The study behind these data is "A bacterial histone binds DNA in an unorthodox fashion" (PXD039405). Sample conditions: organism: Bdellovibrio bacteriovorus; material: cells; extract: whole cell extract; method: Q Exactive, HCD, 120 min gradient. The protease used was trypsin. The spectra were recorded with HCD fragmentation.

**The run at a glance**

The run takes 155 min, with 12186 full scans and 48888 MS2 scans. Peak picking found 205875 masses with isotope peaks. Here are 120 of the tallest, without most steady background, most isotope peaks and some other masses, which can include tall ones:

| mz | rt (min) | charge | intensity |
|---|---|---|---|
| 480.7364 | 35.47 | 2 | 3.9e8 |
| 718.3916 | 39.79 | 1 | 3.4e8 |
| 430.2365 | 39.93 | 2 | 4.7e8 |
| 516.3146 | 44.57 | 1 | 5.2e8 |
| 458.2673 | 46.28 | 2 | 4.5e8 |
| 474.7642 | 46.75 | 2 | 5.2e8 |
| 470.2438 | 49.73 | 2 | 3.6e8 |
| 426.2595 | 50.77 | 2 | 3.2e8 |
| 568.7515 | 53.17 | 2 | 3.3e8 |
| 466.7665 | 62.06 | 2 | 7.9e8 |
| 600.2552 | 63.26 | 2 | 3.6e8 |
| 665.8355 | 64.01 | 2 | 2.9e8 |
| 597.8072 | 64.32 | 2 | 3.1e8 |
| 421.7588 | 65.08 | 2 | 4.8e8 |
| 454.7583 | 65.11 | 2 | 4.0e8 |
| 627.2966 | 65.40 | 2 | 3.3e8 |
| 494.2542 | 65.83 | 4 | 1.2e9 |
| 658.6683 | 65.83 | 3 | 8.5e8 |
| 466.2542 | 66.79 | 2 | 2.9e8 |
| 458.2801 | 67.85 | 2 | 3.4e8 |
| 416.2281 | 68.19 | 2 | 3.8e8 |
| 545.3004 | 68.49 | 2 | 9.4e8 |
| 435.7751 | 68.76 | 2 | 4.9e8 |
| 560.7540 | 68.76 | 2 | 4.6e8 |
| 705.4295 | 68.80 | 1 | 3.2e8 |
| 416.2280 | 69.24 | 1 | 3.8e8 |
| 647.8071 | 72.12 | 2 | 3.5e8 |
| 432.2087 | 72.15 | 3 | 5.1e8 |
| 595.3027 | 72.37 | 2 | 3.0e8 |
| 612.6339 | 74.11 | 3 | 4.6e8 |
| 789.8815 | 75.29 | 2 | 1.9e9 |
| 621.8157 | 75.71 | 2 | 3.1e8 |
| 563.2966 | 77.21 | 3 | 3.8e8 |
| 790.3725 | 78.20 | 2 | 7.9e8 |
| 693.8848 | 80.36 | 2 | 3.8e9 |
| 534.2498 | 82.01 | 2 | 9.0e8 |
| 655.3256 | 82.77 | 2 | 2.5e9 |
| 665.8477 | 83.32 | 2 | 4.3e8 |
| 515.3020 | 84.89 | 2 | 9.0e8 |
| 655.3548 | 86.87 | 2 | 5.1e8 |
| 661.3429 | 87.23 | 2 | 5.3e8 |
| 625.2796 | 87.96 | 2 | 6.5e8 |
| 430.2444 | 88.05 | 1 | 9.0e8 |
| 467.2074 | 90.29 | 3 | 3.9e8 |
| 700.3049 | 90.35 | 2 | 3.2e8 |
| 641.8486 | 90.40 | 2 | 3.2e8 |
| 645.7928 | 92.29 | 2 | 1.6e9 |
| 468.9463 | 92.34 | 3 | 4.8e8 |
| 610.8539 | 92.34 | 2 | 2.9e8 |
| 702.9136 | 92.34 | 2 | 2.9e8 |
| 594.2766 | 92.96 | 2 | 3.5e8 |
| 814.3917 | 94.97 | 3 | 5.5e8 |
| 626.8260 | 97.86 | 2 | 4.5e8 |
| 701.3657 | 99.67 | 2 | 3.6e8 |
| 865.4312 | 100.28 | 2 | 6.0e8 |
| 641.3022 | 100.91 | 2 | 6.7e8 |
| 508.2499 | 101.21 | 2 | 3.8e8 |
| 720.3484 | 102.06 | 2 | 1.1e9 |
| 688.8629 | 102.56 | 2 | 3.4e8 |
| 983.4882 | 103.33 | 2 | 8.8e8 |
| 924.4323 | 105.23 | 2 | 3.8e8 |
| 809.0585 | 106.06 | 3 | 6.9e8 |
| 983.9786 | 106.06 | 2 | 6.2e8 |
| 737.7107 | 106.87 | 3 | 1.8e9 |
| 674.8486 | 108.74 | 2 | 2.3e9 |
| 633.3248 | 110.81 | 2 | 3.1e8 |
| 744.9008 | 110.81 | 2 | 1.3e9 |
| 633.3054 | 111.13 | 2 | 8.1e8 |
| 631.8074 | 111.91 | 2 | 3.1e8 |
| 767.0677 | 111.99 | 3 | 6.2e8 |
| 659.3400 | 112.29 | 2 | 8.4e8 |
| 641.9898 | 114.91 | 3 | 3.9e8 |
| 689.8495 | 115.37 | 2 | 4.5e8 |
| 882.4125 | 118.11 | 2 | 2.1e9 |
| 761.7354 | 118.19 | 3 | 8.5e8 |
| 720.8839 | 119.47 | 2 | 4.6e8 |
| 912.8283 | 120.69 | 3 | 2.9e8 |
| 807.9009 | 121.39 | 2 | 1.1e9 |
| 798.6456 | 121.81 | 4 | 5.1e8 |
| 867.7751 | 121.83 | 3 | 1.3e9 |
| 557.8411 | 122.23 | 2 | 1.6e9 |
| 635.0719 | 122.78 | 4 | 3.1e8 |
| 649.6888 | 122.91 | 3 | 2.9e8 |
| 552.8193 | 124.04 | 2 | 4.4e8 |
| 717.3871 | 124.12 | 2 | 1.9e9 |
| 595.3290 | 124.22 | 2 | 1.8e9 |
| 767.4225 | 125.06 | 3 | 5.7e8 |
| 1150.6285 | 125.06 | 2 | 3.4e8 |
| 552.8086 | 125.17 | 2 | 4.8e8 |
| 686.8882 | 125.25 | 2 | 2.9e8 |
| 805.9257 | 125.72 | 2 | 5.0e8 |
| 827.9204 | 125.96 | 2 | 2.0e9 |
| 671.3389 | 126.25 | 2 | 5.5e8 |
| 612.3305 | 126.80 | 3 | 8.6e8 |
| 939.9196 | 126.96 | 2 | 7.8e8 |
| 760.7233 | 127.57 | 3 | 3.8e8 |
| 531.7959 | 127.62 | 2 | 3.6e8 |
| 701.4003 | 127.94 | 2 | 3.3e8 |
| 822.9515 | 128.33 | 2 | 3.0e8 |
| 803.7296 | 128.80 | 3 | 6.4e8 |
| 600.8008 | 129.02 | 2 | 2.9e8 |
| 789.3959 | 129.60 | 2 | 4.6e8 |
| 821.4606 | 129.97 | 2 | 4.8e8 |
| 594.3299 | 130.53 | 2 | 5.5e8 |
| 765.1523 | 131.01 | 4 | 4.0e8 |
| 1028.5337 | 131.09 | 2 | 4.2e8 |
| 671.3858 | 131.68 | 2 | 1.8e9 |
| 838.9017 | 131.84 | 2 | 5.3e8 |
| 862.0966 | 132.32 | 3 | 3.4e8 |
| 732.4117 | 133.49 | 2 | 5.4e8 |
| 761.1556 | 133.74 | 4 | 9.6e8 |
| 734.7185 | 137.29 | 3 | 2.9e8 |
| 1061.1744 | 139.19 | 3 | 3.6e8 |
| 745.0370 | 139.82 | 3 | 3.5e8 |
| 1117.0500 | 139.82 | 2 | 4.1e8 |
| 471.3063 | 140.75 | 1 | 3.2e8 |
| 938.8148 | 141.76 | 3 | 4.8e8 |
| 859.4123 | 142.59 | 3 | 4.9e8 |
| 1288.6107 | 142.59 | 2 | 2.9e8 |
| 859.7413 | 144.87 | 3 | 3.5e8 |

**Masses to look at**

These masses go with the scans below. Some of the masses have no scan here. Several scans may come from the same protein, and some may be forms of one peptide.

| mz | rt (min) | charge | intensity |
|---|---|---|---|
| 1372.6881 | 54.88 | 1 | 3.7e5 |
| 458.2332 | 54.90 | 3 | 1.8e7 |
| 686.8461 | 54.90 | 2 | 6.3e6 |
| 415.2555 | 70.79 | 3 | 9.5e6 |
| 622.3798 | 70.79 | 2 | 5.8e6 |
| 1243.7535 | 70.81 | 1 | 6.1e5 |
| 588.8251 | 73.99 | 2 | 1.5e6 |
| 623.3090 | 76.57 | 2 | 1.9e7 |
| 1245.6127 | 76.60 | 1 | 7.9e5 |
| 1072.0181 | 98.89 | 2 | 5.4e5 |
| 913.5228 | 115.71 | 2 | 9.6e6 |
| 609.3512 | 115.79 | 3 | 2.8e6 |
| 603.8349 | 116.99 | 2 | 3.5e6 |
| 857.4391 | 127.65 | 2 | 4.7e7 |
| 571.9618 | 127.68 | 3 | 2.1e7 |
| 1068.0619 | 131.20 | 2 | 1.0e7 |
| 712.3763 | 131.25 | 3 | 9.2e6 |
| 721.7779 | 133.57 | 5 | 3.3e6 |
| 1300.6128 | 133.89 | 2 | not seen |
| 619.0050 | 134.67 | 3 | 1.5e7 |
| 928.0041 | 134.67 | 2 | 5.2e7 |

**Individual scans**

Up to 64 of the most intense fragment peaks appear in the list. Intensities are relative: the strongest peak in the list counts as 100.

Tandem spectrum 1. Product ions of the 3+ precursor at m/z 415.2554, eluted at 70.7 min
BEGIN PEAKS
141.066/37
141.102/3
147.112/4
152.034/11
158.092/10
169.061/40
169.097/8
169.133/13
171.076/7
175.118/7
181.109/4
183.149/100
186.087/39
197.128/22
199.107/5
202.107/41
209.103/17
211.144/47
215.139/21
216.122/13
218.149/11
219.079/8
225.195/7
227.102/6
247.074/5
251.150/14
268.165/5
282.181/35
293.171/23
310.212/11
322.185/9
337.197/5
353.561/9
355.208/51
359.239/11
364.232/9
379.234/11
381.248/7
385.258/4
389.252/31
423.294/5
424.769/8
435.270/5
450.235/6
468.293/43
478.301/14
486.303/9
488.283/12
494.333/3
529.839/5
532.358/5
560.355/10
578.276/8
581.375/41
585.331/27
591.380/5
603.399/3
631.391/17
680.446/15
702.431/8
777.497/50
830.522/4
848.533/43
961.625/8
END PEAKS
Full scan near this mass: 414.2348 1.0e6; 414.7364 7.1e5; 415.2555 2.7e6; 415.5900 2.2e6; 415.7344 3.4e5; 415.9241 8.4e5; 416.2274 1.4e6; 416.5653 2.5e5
Peaks accounted for:
- 355.208: y3
- 777.497: y7
- 848.533: y8
- 468.293: y4
- 581.375: y5
- 169.061: b2-NH3
- 186.087: b2
- 282.181: internal PIA
- 389.252: y7++
- 631.391: internal PVIIHA
- 680.446: y6
- 478.301: internal PIAPV
- 310.212: internal PVI
- 218.149: y2
- 379.234: internal PIAP
- 560.355: internal PVIIH
- 158.092: a2
- 364.232: internal IIH
- 322.185: internal IHA
- 353.561: y10+++
- 961.625: y9
- 424.769: y8++
- 381.248: internal IAPV
- 450.235: b5-NH3
- 423.294: internal PVII
- 529.839: y10++
- 435.270: internal IIHA
- 268.165: internal APV
- 337.197: y3-H2O
- 147.112: y1
Best match: ANPIAPVIIHAK (almost certain)
From: Transketolase-like pyrimidine-binding domain-containing protein (Bd3475, Q6MHR5)

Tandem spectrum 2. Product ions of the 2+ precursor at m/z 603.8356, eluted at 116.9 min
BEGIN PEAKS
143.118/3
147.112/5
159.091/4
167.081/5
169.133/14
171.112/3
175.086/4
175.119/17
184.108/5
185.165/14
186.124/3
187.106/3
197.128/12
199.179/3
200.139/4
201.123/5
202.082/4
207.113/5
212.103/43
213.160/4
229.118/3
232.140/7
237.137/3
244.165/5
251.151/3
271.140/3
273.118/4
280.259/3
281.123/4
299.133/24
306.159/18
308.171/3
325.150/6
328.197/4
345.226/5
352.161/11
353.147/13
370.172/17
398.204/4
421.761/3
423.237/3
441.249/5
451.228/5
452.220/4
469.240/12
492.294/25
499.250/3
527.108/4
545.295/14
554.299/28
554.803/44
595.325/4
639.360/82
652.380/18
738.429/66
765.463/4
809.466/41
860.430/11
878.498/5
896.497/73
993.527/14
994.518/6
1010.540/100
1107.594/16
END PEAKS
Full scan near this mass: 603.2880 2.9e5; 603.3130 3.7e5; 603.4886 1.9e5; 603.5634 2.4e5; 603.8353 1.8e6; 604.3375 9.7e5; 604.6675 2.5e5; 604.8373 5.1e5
Peaks accounted for:
- 1010.540: y9
- 639.360: y5
- 896.497: y8
- 738.429: y6
- 212.103: internal PN
- 809.466: y7
- 554.299: y10++
- 492.294: y4
- 299.133: internal PNS
- 370.172: internal PNSA
- 175.119: y1
- 1107.594: y10
- 169.133: a2
- 545.295: y10-H2O++
- 469.240: b5
- 197.128: b2
- 232.140: y2
- 345.226: y3
- 441.249: a5
- 451.228: b5-H2O
- 184.108: internal PN-CO
- 595.325: parent-NH3++
- 202.082: internal NS
- 328.197: y3-NH3
- 398.204: b4
- 281.123: internal PNS-H2O
- 273.118: internal NSA
- 143.118: internal AV-CO
- 171.112: internal AV
Best match: VPNSAVFFLGR (almost certain)
From: Transketolase-like pyrimidine-binding domain-containing protein (Bd3475, Q6MHR5)

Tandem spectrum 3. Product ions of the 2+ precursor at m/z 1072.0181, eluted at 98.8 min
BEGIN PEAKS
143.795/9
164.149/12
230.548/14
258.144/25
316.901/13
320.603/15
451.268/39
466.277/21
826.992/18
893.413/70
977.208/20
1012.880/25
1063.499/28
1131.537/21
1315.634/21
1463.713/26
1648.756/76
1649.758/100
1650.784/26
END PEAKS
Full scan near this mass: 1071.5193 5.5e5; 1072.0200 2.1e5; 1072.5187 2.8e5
Peaks accounted for:
- 1649.758: y15 iso1
- 1648.756: y15
- 893.413: y16++
- 451.268: y3
- 258.144: b3
- 1315.634: y12
Best match: SLGVHGEFGQSAYTAADLYR picked at isotope +1 (highly likely)
From: Transketolase-like pyrimidine-binding domain-containing protein (Bd3475, Q6MHR5)

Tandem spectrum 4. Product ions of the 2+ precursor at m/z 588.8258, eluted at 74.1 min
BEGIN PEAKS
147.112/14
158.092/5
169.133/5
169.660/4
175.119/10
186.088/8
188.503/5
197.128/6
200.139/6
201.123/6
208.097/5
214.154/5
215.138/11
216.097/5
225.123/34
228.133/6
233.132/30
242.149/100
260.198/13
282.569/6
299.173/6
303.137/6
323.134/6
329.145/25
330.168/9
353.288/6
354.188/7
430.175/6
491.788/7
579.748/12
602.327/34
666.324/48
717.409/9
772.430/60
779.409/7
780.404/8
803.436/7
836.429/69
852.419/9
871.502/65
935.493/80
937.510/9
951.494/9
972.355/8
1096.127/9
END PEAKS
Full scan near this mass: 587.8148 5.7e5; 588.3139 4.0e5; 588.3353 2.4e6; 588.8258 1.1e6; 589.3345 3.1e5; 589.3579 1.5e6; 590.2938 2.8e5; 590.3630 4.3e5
Peaks accounted for:
- 242.149: b2
- 935.493: y9
- 836.429: y8
- 871.502: y9-CH4SO
- 772.430: y8-CH4SO
- 666.324: y6
- 602.327: y6-CH4SO
- 225.123: b2-NH3
- 175.119: y1
- 779.409: y7
- 200.139: internal QV-CO
- 201.123: internal IS
- 228.133: internal QV
- 214.154: a2
- 158.092: y1-NH3
Best match: IQVGISSAM(ox)VR (almost certain)
From: Transketolase-like pyrimidine-binding domain-containing protein (Bd3475, Q6MHR5)

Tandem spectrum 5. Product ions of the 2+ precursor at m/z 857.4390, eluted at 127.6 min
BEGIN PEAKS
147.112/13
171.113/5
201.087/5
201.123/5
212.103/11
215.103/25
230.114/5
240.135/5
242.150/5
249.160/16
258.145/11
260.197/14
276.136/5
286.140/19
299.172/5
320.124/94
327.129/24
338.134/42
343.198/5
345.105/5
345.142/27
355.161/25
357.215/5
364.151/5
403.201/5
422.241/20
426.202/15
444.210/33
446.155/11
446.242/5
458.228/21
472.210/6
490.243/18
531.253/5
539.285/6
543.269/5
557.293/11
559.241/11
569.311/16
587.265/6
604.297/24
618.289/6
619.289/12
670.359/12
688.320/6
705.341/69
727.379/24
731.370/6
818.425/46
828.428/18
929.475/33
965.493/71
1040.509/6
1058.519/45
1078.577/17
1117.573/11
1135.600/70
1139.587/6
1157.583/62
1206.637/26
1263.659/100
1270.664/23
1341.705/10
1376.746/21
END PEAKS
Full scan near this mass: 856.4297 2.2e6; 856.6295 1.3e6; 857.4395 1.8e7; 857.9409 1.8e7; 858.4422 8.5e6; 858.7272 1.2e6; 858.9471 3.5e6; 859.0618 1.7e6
Peaks accounted for:
- 1157.583: y10
- 1058.519: y9
- 444.210: b5
- 929.475: y8
- 345.142: internal DASA
- 215.103: b2
- 355.161: b4-H2O
- 727.379: y6
- 1270.664: y11
- 422.241: y3
- 286.140: b3
- 828.428: y7
- 569.311: y4
- 426.202: b5-H2O
- 147.112: y1
- 670.359: y5
- 557.293: b6
- 212.103: internal ASA-H2O
- 258.145: a3
- 1341.705: y12
- 1139.587: y10-H2O
- 539.285: b6-H2O
- 1040.509: y9-H2O
- 230.114: internal ASA
- 343.198: internal ASAI
Best match: VDASAIVETTGTFFQK (almost certain)
From: Transketolase-like pyrimidine-binding domain-containing protein (Bd3475, Q6MHR5)

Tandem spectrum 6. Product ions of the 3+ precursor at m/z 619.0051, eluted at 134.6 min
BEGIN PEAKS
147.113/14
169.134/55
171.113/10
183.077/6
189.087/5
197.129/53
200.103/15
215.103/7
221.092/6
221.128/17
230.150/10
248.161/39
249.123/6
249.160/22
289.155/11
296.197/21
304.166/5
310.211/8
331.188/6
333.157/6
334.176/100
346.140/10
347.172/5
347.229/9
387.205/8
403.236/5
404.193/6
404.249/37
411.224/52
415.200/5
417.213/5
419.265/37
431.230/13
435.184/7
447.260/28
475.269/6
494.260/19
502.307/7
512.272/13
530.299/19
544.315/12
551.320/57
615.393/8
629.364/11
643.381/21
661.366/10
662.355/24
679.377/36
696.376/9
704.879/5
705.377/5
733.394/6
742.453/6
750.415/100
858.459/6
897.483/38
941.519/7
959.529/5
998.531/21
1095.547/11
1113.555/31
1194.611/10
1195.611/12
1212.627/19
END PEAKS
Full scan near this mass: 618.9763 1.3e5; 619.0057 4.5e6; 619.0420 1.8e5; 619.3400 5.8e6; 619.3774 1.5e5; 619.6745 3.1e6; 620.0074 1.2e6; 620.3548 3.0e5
Peaks accounted for:
- 750.415: y7
- 334.176: b3
- 551.320: y5
- 169.134: internal PV-CO
- 197.129: internal PV
- 411.224: internal PVVD
- 248.161: y2
- 897.483: y8
- 404.249: y4
- 419.265: a4
- 679.377: y6
- 1113.555: y10
- 447.260: b4
- 662.355: y6-NH3
- 296.197: internal PVV
- 998.531: y9
- 643.381: b6
- 1212.627: y11
- 221.128: internal TF-CO
- 200.103: internal AQ
- 147.113: y1
- 512.272: internal PVVDT
- 431.230: internal GYIP
- 1195.611: y11-H2O iso1
- 544.315: b5
- 1095.547: y10-H2O
- 661.366: y6-H2O
- 1194.611: y11-H2O
- 171.113: b2
- 230.150: y2-H2O
- 347.229: y3
- 310.211: internal IPV
- 215.103: internal VD
- 435.184: internal DTFA
- 733.394: y7-NH3
- 249.123: internal TF
- 742.453: b7
- 333.157: internal QFG
- 331.188: y6-H2O++
- 404.193: internal AQFG
- 221.092: internal GY
- 705.377: y13++ iso1
- 704.879: y13++
- 304.166: internal FGV
- 347.172: internal FAQ
Best match: LGYIPVVDTFAQFGVTK (almost certain)
From: Transketolase-like pyrimidine-binding domain-containing protein (Bd3475, Q6MHR5)

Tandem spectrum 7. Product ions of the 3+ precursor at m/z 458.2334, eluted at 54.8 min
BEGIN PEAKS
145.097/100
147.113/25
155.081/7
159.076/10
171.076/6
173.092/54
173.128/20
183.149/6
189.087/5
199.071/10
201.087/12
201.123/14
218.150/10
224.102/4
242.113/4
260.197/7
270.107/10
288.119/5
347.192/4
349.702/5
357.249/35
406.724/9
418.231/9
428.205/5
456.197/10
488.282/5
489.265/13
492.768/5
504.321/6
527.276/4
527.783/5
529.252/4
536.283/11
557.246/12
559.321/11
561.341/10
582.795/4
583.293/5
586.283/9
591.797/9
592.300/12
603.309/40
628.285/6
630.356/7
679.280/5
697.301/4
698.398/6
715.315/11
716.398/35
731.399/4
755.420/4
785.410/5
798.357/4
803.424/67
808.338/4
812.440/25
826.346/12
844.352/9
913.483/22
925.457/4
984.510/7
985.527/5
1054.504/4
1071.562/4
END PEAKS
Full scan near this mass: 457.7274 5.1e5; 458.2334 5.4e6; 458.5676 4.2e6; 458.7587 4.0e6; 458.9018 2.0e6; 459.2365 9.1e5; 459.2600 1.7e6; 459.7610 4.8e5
Peaks accounted for:
- 145.097: a2
- 173.092: b2
- 357.249: y3
- 812.440: y8
- 147.113: y1
- 913.483: y9
- 201.087: internal AE
- 592.300: y12-H2O++ iso1
- 557.246: b12++
- 536.283: y11++
- 561.341: y5
- 159.076: internal SA
- 270.107: internal AES-H2O
- 406.724: y8++
- 591.797: y12-H2O++
- 260.197: y2
- 155.081: b2-H2O
- 504.321: y4
- 698.398: y6
- 349.702: y6++
- 288.119: internal AES
- 492.768: y10++
- 755.420: y7
- 527.276: y11-H2O++
- 1071.562: y11
Best match: TAESATGGHGFPLK (almost certain)
From: Transketolase-like pyrimidine-binding domain-containing protein (Bd3475, Q6MHR5)
Probable co-eluting peptide: ISINAAEAK (2+, m/z 458.76): b2 201.123, y2 218.150, y3 347.192, y4 418.231, y5 489.265, y6 603.309, y7 716.398, y8 803.424

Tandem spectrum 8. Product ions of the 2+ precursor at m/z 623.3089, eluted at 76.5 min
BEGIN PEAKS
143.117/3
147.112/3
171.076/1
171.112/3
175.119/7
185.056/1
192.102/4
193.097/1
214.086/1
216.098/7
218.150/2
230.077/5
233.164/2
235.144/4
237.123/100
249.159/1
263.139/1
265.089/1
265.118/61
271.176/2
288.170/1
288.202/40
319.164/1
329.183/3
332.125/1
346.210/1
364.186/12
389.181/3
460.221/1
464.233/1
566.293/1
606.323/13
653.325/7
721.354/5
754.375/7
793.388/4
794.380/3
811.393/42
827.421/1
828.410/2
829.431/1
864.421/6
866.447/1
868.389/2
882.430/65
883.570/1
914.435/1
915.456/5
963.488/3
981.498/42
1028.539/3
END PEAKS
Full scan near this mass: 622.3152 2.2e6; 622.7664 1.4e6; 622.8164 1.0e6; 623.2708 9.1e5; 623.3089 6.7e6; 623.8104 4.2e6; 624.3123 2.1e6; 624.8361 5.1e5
Peaks accounted for:
- 237.123: a2
- 882.430: y8
- 265.118: b2
- 981.498: y9
- 811.393: y7
- 288.202: y2
- 364.186: b3
- 175.119: y1
- 653.325: y5
- 754.375: y6
- 864.421: y8-H2O
- 235.144: internal YV-CO
- 793.388: y7-H2O
- 963.488: y9-H2O
- 329.183: internal VAGT
- 171.112: internal VA
- 143.117: internal VA-CO
- 271.176: y2-NH3
- 566.293: y4
- 263.139: internal YV
Best match: TYVAGTSYDLR (almost certain)
From: Transketolase-like pyrimidine-binding domain-containing protein (Bd3475, Q6MHR5)

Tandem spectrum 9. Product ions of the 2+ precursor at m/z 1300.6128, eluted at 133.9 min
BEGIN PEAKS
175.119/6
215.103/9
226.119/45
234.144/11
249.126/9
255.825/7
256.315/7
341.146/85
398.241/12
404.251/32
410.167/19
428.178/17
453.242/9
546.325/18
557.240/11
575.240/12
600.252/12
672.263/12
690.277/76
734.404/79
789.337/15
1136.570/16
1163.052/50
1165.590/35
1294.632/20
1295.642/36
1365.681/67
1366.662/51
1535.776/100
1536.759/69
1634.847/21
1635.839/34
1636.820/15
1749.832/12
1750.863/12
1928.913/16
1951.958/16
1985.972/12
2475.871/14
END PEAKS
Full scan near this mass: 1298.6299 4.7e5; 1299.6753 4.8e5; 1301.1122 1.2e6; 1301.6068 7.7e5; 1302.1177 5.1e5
Peaks accounted for:
- 1535.776: y16
- 341.146: internal PQD
- 734.404: y8
- 690.277: internal PQDSFD
- 1365.681: y14
- 1165.590: y12
- 1635.839: y17 iso1
- 404.251: y4
- 1634.847: y17
- 1294.632: y13
- 546.325: y6
- 428.178: internal PQDS
- 234.144: y2
- 249.126: a2
Best match: EFPQDSFDVGIAESNMVSTAAGLSK (highly likely)
From: Transketolase-like pyrimidine-binding domain-containing protein (Bd3475, Q6MHR5)

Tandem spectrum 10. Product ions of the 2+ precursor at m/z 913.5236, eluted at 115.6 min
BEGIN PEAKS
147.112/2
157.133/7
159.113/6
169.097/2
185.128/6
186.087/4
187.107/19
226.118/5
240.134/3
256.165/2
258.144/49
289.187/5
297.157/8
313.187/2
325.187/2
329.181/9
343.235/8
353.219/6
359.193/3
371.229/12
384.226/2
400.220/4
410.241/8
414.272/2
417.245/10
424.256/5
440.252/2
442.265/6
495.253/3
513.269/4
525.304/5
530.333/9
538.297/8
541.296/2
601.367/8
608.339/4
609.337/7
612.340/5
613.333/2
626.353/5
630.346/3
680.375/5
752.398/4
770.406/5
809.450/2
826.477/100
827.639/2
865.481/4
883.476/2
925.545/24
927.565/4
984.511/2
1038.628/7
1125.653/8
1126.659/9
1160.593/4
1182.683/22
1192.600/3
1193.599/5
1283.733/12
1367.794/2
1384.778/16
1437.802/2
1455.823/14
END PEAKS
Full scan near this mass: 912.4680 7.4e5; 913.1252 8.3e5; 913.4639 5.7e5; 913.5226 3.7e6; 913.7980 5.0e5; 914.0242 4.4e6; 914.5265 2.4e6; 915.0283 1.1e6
Peaks accounted for:
- 826.477: y8
- 258.144: b3
- 925.545: y9
- 1182.683: y12
- 187.107: b2
- 1384.778: y14
- 1455.823: y15
- 371.229: b4
- 1283.733: y13
- 417.245: y4
- 530.333: y5
- 1126.659: y11 iso1
- 410.241: internal PQAL
- 297.157: internal PQA
- 601.367: y6
- 538.297: internal PQALQ
- 343.235: a4
- 1125.653: y11
- 609.337: internal PQALQA
- 1038.628: y10
- 157.133: internal AI-CO
- 159.113: a2
- 442.265: b5
- 185.128: internal AI
- 353.219: b4-H2O
- 424.256: b5-H2O
- 770.406: b9-H2O
- 289.187: y3
- 525.304: b6-H2O
- 226.118: internal PQ
- 626.353: b7-H2O
- 400.220: y4-NH3
- 240.134: b3-H2O
- 359.193: internal TGSL
- 325.187: internal VPQ
- 414.272: a5
- 313.187: internal QAL
- 809.450: y8-NH3
- 1437.802: y15-H2O
- 169.097: b2-H2O
- 147.112: y1
- 256.165: internal AIA
- 384.226: internal ALQA
Best match: SVAIATTGSLVPQALQAAK (almost certain)
From: Transketolase-like pyrimidine-binding domain-containing protein (Bd3475, Q6MHR5)

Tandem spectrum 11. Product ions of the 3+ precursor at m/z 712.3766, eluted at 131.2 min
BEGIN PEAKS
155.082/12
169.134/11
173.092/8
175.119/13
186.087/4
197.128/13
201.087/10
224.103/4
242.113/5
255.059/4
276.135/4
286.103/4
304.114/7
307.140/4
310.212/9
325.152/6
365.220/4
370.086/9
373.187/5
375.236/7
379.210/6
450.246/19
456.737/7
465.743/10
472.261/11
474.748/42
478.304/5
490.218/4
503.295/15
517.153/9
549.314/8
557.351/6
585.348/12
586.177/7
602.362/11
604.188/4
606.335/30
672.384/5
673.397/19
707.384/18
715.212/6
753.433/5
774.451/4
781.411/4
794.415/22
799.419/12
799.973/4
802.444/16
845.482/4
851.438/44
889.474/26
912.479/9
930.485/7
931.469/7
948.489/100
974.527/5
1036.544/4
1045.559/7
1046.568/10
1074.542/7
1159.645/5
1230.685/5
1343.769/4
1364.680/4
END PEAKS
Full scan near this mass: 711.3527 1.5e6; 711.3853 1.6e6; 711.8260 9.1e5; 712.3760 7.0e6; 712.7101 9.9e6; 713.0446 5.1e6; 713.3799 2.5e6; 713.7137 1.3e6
Peaks accounted for:
- 948.489: y10
- 851.438: y9
- 474.748: y10++
- 606.335: y6
- 794.415: y8
- 450.246: y4
- 707.384: y7
- 197.128: internal PV
- 175.119: y1
- 155.082: internal PG
- 472.261: b5
- 169.134: internal PV-CO
- 465.743: y10-H2O++
- 310.212: internal PVL
- 549.314: y5
- 1074.542: b11
- 304.114: internal TSD
- 931.469: y10-NH3
- 379.210: y3
- 753.433: b8-H2O
- 242.113: internal PGS
- 373.187: b4
- 276.135: b3
- 224.103: internal PGS-H2O
- 286.103: internal TSD-H2O
- 1364.680: y14
Best match: AGFPVLSVTSDLPGSTGVAGFR (almost certain)
From: Transketolase-like pyrimidine-binding domain-containing protein (Bd3475, Q6MHR5)

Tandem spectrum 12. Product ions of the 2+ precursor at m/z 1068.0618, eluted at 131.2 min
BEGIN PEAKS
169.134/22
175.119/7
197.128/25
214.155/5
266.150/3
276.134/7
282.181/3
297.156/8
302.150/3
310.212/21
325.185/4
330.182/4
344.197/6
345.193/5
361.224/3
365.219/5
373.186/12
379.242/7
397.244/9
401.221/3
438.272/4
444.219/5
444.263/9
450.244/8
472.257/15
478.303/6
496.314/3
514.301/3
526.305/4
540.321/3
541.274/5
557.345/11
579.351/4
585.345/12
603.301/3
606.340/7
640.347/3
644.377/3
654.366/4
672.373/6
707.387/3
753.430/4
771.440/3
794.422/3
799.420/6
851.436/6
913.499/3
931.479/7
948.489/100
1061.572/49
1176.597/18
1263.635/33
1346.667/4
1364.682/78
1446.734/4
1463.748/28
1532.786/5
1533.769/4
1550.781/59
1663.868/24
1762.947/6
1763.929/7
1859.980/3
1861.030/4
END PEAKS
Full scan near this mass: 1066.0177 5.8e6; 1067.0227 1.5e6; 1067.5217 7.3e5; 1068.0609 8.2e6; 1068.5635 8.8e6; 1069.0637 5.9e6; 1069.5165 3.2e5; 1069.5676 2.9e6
Same neutral mass as scan 11, at another charge and at about the same time. Recurring here: scan 11's y1, y4, y6, y7, y8, y9, y10 and y14.
Peaks accounted for:
- 948.489: y10
- 1364.682: y14
- 1550.781: y16
- 1061.572: y11
- 1263.635: y13
- 1463.748: y15
- 197.128: internal PV
- 1663.868: y17
- 169.134: internal PV-CO
- 310.212: internal PVL
- 1176.597: y12
- 472.257: b5
- 373.186: b4
- 585.345: b6
- 557.345: a6
- 444.263: a5
- 397.244: internal PVLS
- 450.244: y4
- 276.134: b3
- 175.119: y1
- 606.340: y6
- 851.436: y9
- 1762.947: y18
- 672.373: b7
- 344.197: internal FPV
- 1532.786: y16-H2O
- 345.193: a4
- 1533.769: y16-NH3
- 1346.667: y14-H2O
- 753.430: b8-H2O
- 1446.734: y15-NH3
- 654.366: b7-H2O
- 644.377: a7
- 707.387: y7
- 794.422: y8
- 496.314: internal PVLSV
- 302.150: internal GFP
- 1859.980: y19
- 401.221: internal GFPV
- 771.440: b8
Best match: AGFPVLSVTSDLPGSTGVAGFR (almost certain)
From: Transketolase-like pyrimidine-binding domain-containing protein (Bd3475, Q6MHR5)

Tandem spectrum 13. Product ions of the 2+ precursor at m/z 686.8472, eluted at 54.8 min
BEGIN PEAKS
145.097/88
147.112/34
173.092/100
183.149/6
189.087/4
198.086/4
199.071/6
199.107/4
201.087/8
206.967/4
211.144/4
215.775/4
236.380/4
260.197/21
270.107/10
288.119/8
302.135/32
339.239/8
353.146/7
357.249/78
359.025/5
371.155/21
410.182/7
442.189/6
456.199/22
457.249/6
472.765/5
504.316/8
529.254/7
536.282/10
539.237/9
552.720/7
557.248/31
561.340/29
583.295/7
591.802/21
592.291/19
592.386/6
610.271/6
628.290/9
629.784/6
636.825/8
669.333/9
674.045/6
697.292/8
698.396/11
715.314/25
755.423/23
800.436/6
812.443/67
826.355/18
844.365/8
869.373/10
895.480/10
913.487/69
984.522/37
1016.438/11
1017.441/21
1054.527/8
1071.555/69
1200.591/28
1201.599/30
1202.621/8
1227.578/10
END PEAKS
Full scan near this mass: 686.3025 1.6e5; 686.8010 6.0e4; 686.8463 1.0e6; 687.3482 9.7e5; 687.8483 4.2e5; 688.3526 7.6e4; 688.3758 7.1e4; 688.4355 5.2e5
Same neutral mass as scan 7, in a different charge state and at about the same time. The peaks in common include that scan's y4, y5, y6, y7, y8, y9, y11 and y11++.
Peaks accounted for:
- 173.092: b2
- 145.097: a2
- 357.249: y3
- 913.487: y9
- 1071.555: y11
- 812.443: y8
- 984.522: y10
- 147.112: y1
- 302.135: b3
- 557.248: b12++
- 1201.599: y12 iso1
- 561.340: y5
- 1200.591: y12
- 755.423: y7
- 591.802: y12-H2O++
- 260.197: y2
- 371.155: b4-H2O
- 592.291: y12-NH3++
- 698.396: y6
- 1016.438: b11
- 536.282: y11++
- 895.480: y9-H2O
- 869.373: b10
- 270.107: internal AES-H2O
- 288.119: internal AES
- 1054.527: y11-NH3
- 201.087: internal AE
- 504.316: y4
- 339.239: y3-H2O
- 457.249: y9++
- 442.189: b5-H2O
- 183.149: internal PL-CO
- 211.144: internal PL
Best match: TAESATGGHGFPLK (almost certain)
From: Transketolase-like pyrimidine-binding domain-containing protein (Bd3475, Q6MHR5)

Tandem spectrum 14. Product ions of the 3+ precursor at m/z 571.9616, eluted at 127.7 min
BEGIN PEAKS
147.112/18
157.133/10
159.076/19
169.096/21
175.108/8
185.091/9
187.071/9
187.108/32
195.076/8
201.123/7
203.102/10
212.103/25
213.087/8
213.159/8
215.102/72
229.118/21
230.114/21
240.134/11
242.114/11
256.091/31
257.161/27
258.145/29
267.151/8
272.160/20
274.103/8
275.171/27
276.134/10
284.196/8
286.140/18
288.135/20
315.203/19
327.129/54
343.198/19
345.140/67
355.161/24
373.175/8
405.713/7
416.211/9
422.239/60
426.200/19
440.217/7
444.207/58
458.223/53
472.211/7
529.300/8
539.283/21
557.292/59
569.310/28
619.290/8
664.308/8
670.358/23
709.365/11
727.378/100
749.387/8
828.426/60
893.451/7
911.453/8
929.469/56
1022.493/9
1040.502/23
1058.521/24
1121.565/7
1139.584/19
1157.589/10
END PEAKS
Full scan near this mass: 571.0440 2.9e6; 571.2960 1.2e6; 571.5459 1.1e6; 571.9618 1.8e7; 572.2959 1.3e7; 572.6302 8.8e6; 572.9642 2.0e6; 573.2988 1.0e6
Same neutral mass as scan 5, at another charge and at about the same time. The peaks in common include scan 5's y3, y4, y5, y6, y7, y8, y9 and y10.
Peaks accounted for:
- 727.378: y6
- 215.102: b2
- 345.140: internal DASA
- 828.426: y7
- 422.239: y3
- 557.292: b6
- 444.207: b5
- 929.469: y8
- 187.108: a2
- 256.091: internal DAS-H2O
- 258.145: a3
- 569.310: y4
- 275.171: y2
- 257.161: y2-H2O
- 212.103: internal ASA-H2O
- 1058.521: y9
- 355.161: b4-H2O
- 670.358: y5
- 1040.502: y9-H2O
- 539.283: b6-H2O
- 230.114: internal ASA
- 229.118: internal VE
- 272.160: internal SAI
- 159.076: internal AS
- 426.200: b5-H2O
- 1139.584: y10-H2O
- 343.198: internal ASAI
- 286.140: b3
- 147.112: y1
- 709.365: y6-H2O
- 1157.589: y10
- 276.134: internal FQ
- 203.102: internal TT
- 185.091: internal TT-H2O
- 416.211: a5
- 187.071: internal DA
- 529.300: a6
- 175.108: internal TT-CO
- 284.196: internal AIV
- 373.175: b4
- 274.103: internal DAS
- 213.159: internal IV
- 911.453: y8-H2O
- 201.123: internal VE-CO
- 405.713: y7-H2O++
Best match: VDASAIVETTGTFFQK (almost certain)
From: Transketolase-like pyrimidine-binding domain-containing protein (Bd3475, Q6MHR5)

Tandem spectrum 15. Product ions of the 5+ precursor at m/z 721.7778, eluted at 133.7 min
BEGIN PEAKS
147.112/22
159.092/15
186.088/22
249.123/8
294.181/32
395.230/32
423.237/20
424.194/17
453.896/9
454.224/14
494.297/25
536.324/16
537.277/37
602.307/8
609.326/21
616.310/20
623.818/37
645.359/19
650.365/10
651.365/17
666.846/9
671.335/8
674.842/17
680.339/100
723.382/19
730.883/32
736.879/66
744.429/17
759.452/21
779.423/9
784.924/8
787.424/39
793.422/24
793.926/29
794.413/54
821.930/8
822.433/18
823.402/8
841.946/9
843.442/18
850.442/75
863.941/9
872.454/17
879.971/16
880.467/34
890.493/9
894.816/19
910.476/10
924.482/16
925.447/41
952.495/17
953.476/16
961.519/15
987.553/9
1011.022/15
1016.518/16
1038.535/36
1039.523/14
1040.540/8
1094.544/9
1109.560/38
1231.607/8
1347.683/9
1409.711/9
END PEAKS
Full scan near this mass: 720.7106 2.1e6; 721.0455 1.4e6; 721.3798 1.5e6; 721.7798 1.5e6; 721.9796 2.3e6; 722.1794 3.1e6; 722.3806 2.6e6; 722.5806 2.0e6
Peaks accounted for:
- 680.339: b12++
- 850.442: b16++
- 736.879: b13++
- 794.413: y7
- 925.447: y8
- 787.424: y14++
- 1109.560: y10
- 537.277: b5
- 623.818: y11++
- 1038.535: y9
- 880.467: y16++ iso1
- 395.230: y3
- 730.883: y13++
- 294.181: y2
- 793.926: b14++ iso1
- 494.297: y4
- 793.422: b14++
- 147.112: y1
- 186.088: internal QG
- 609.326: y5
- 423.237: internal LTHA
- 616.310: b11++
- 424.194: b4
- 952.495: b18++
- 879.971: y16++
- 1016.518: b19++
- 961.519: b9-H2O
- 454.224: y8-H2O++
- 650.365: b6
- 1347.683: y12
- 1094.544: b10
- 453.896: b12+++
- 249.123: internal TF
- 671.335: b12-H2O++
- 1231.607: b11
- 821.930: b15++
Best match: TQGHLITVEDHQLLGGFGQILTHALMNADVTFK (almost certain)
From: Transketolase-like pyrimidine-binding domain-containing protein (Bd3475, Q6MHR5)

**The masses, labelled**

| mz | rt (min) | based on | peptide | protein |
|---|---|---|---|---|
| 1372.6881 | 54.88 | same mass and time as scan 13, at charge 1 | TAESATGGHGFPLK | Transketolase-like pyrimidine-binding domain-containing protein (Q6MHR5) |
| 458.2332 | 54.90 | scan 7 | TAESATGGHGFPLK | Transketolase-like pyrimidine-binding domain-containing protein (Q6MHR5) |
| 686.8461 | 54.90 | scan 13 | TAESATGGHGFPLK | Transketolase-like pyrimidine-binding domain-containing protein (Q6MHR5) |
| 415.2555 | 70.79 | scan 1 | ANPIAPVIIHAK | Transketolase-like pyrimidine-binding domain-containing protein (Q6MHR5) |
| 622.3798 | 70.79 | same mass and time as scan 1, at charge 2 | ANPIAPVIIHAK | Transketolase-like pyrimidine-binding domain-containing protein (Q6MHR5) |
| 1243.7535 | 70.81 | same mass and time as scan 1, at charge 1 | ANPIAPVIIHAK | Transketolase-like pyrimidine-binding domain-containing protein (Q6MHR5) |
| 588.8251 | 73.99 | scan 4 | IQVGISSAM(ox)VR | Transketolase-like pyrimidine-binding domain-containing protein (Q6MHR5) |
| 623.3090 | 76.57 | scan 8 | TYVAGTSYDLR | Transketolase-like pyrimidine-binding domain-containing protein (Q6MHR5) |
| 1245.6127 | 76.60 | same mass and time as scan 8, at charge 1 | TYVAGTSYDLR | Transketolase-like pyrimidine-binding domain-containing protein (Q6MHR5) |
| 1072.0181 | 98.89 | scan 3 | SLGVHGEFGQSAYTAADLYR picked at isotope +1 | Transketolase-like pyrimidine-binding domain-containing protein (Q6MHR5) |
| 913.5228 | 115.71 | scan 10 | SVAIATTGSLVPQALQAAK | Transketolase-like pyrimidine-binding domain-containing protein (Q6MHR5) |
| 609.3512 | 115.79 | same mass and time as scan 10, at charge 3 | SVAIATTGSLVPQALQAAK | Transketolase-like pyrimidine-binding domain-containing protein (Q6MHR5) |
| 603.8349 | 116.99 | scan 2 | VPNSAVFFLGR | Transketolase-like pyrimidine-binding domain-containing protein (Q6MHR5) |
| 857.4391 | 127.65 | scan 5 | VDASAIVETTGTFFQK | Transketolase-like pyrimidine-binding domain-containing protein (Q6MHR5) |
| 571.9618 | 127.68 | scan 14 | VDASAIVETTGTFFQK | Transketolase-like pyrimidine-binding domain-containing protein (Q6MHR5) |
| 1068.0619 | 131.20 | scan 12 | AGFPVLSVTSDLPGSTGVAGFR | Transketolase-like pyrimidine-binding domain-containing protein (Q6MHR5) |
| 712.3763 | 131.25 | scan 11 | AGFPVLSVTSDLPGSTGVAGFR | Transketolase-like pyrimidine-binding domain-containing protein (Q6MHR5) |
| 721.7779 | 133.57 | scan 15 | TQGHLITVEDHQLLGGFGQILTHALMNADVTFK | Transketolase-like pyrimidine-binding domain-containing protein (Q6MHR5) |
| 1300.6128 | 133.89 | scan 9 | EFPQDSFDVGIAESNMVSTAAGLSK | Transketolase-like pyrimidine-binding domain-containing protein (Q6MHR5) |
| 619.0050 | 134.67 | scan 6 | LGYIPVVDTFAQFGVTK | Transketolase-like pyrimidine-binding domain-containing protein (Q6MHR5) |
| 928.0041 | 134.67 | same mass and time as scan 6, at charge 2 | LGYIPVVDTFAQFGVTK | Transketolase-like pyrimidine-binding domain-containing protein (Q6MHR5) |

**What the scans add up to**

- Scans 1, 2, 3, 4, 5, 6, 7, 8, 9, 10, 11, 12, 13, 14 and 15: 12 peptides of Transketolase-like pyrimidine-binding domain-containing protein (Bd3475, Q6MHR5). These scans cover residues 270-281, 291-304, 352-362, 366-387, 389-430, 509-519, 525-535, 550-568, 600-632, 635-654 and 658-673 of its 677 residues.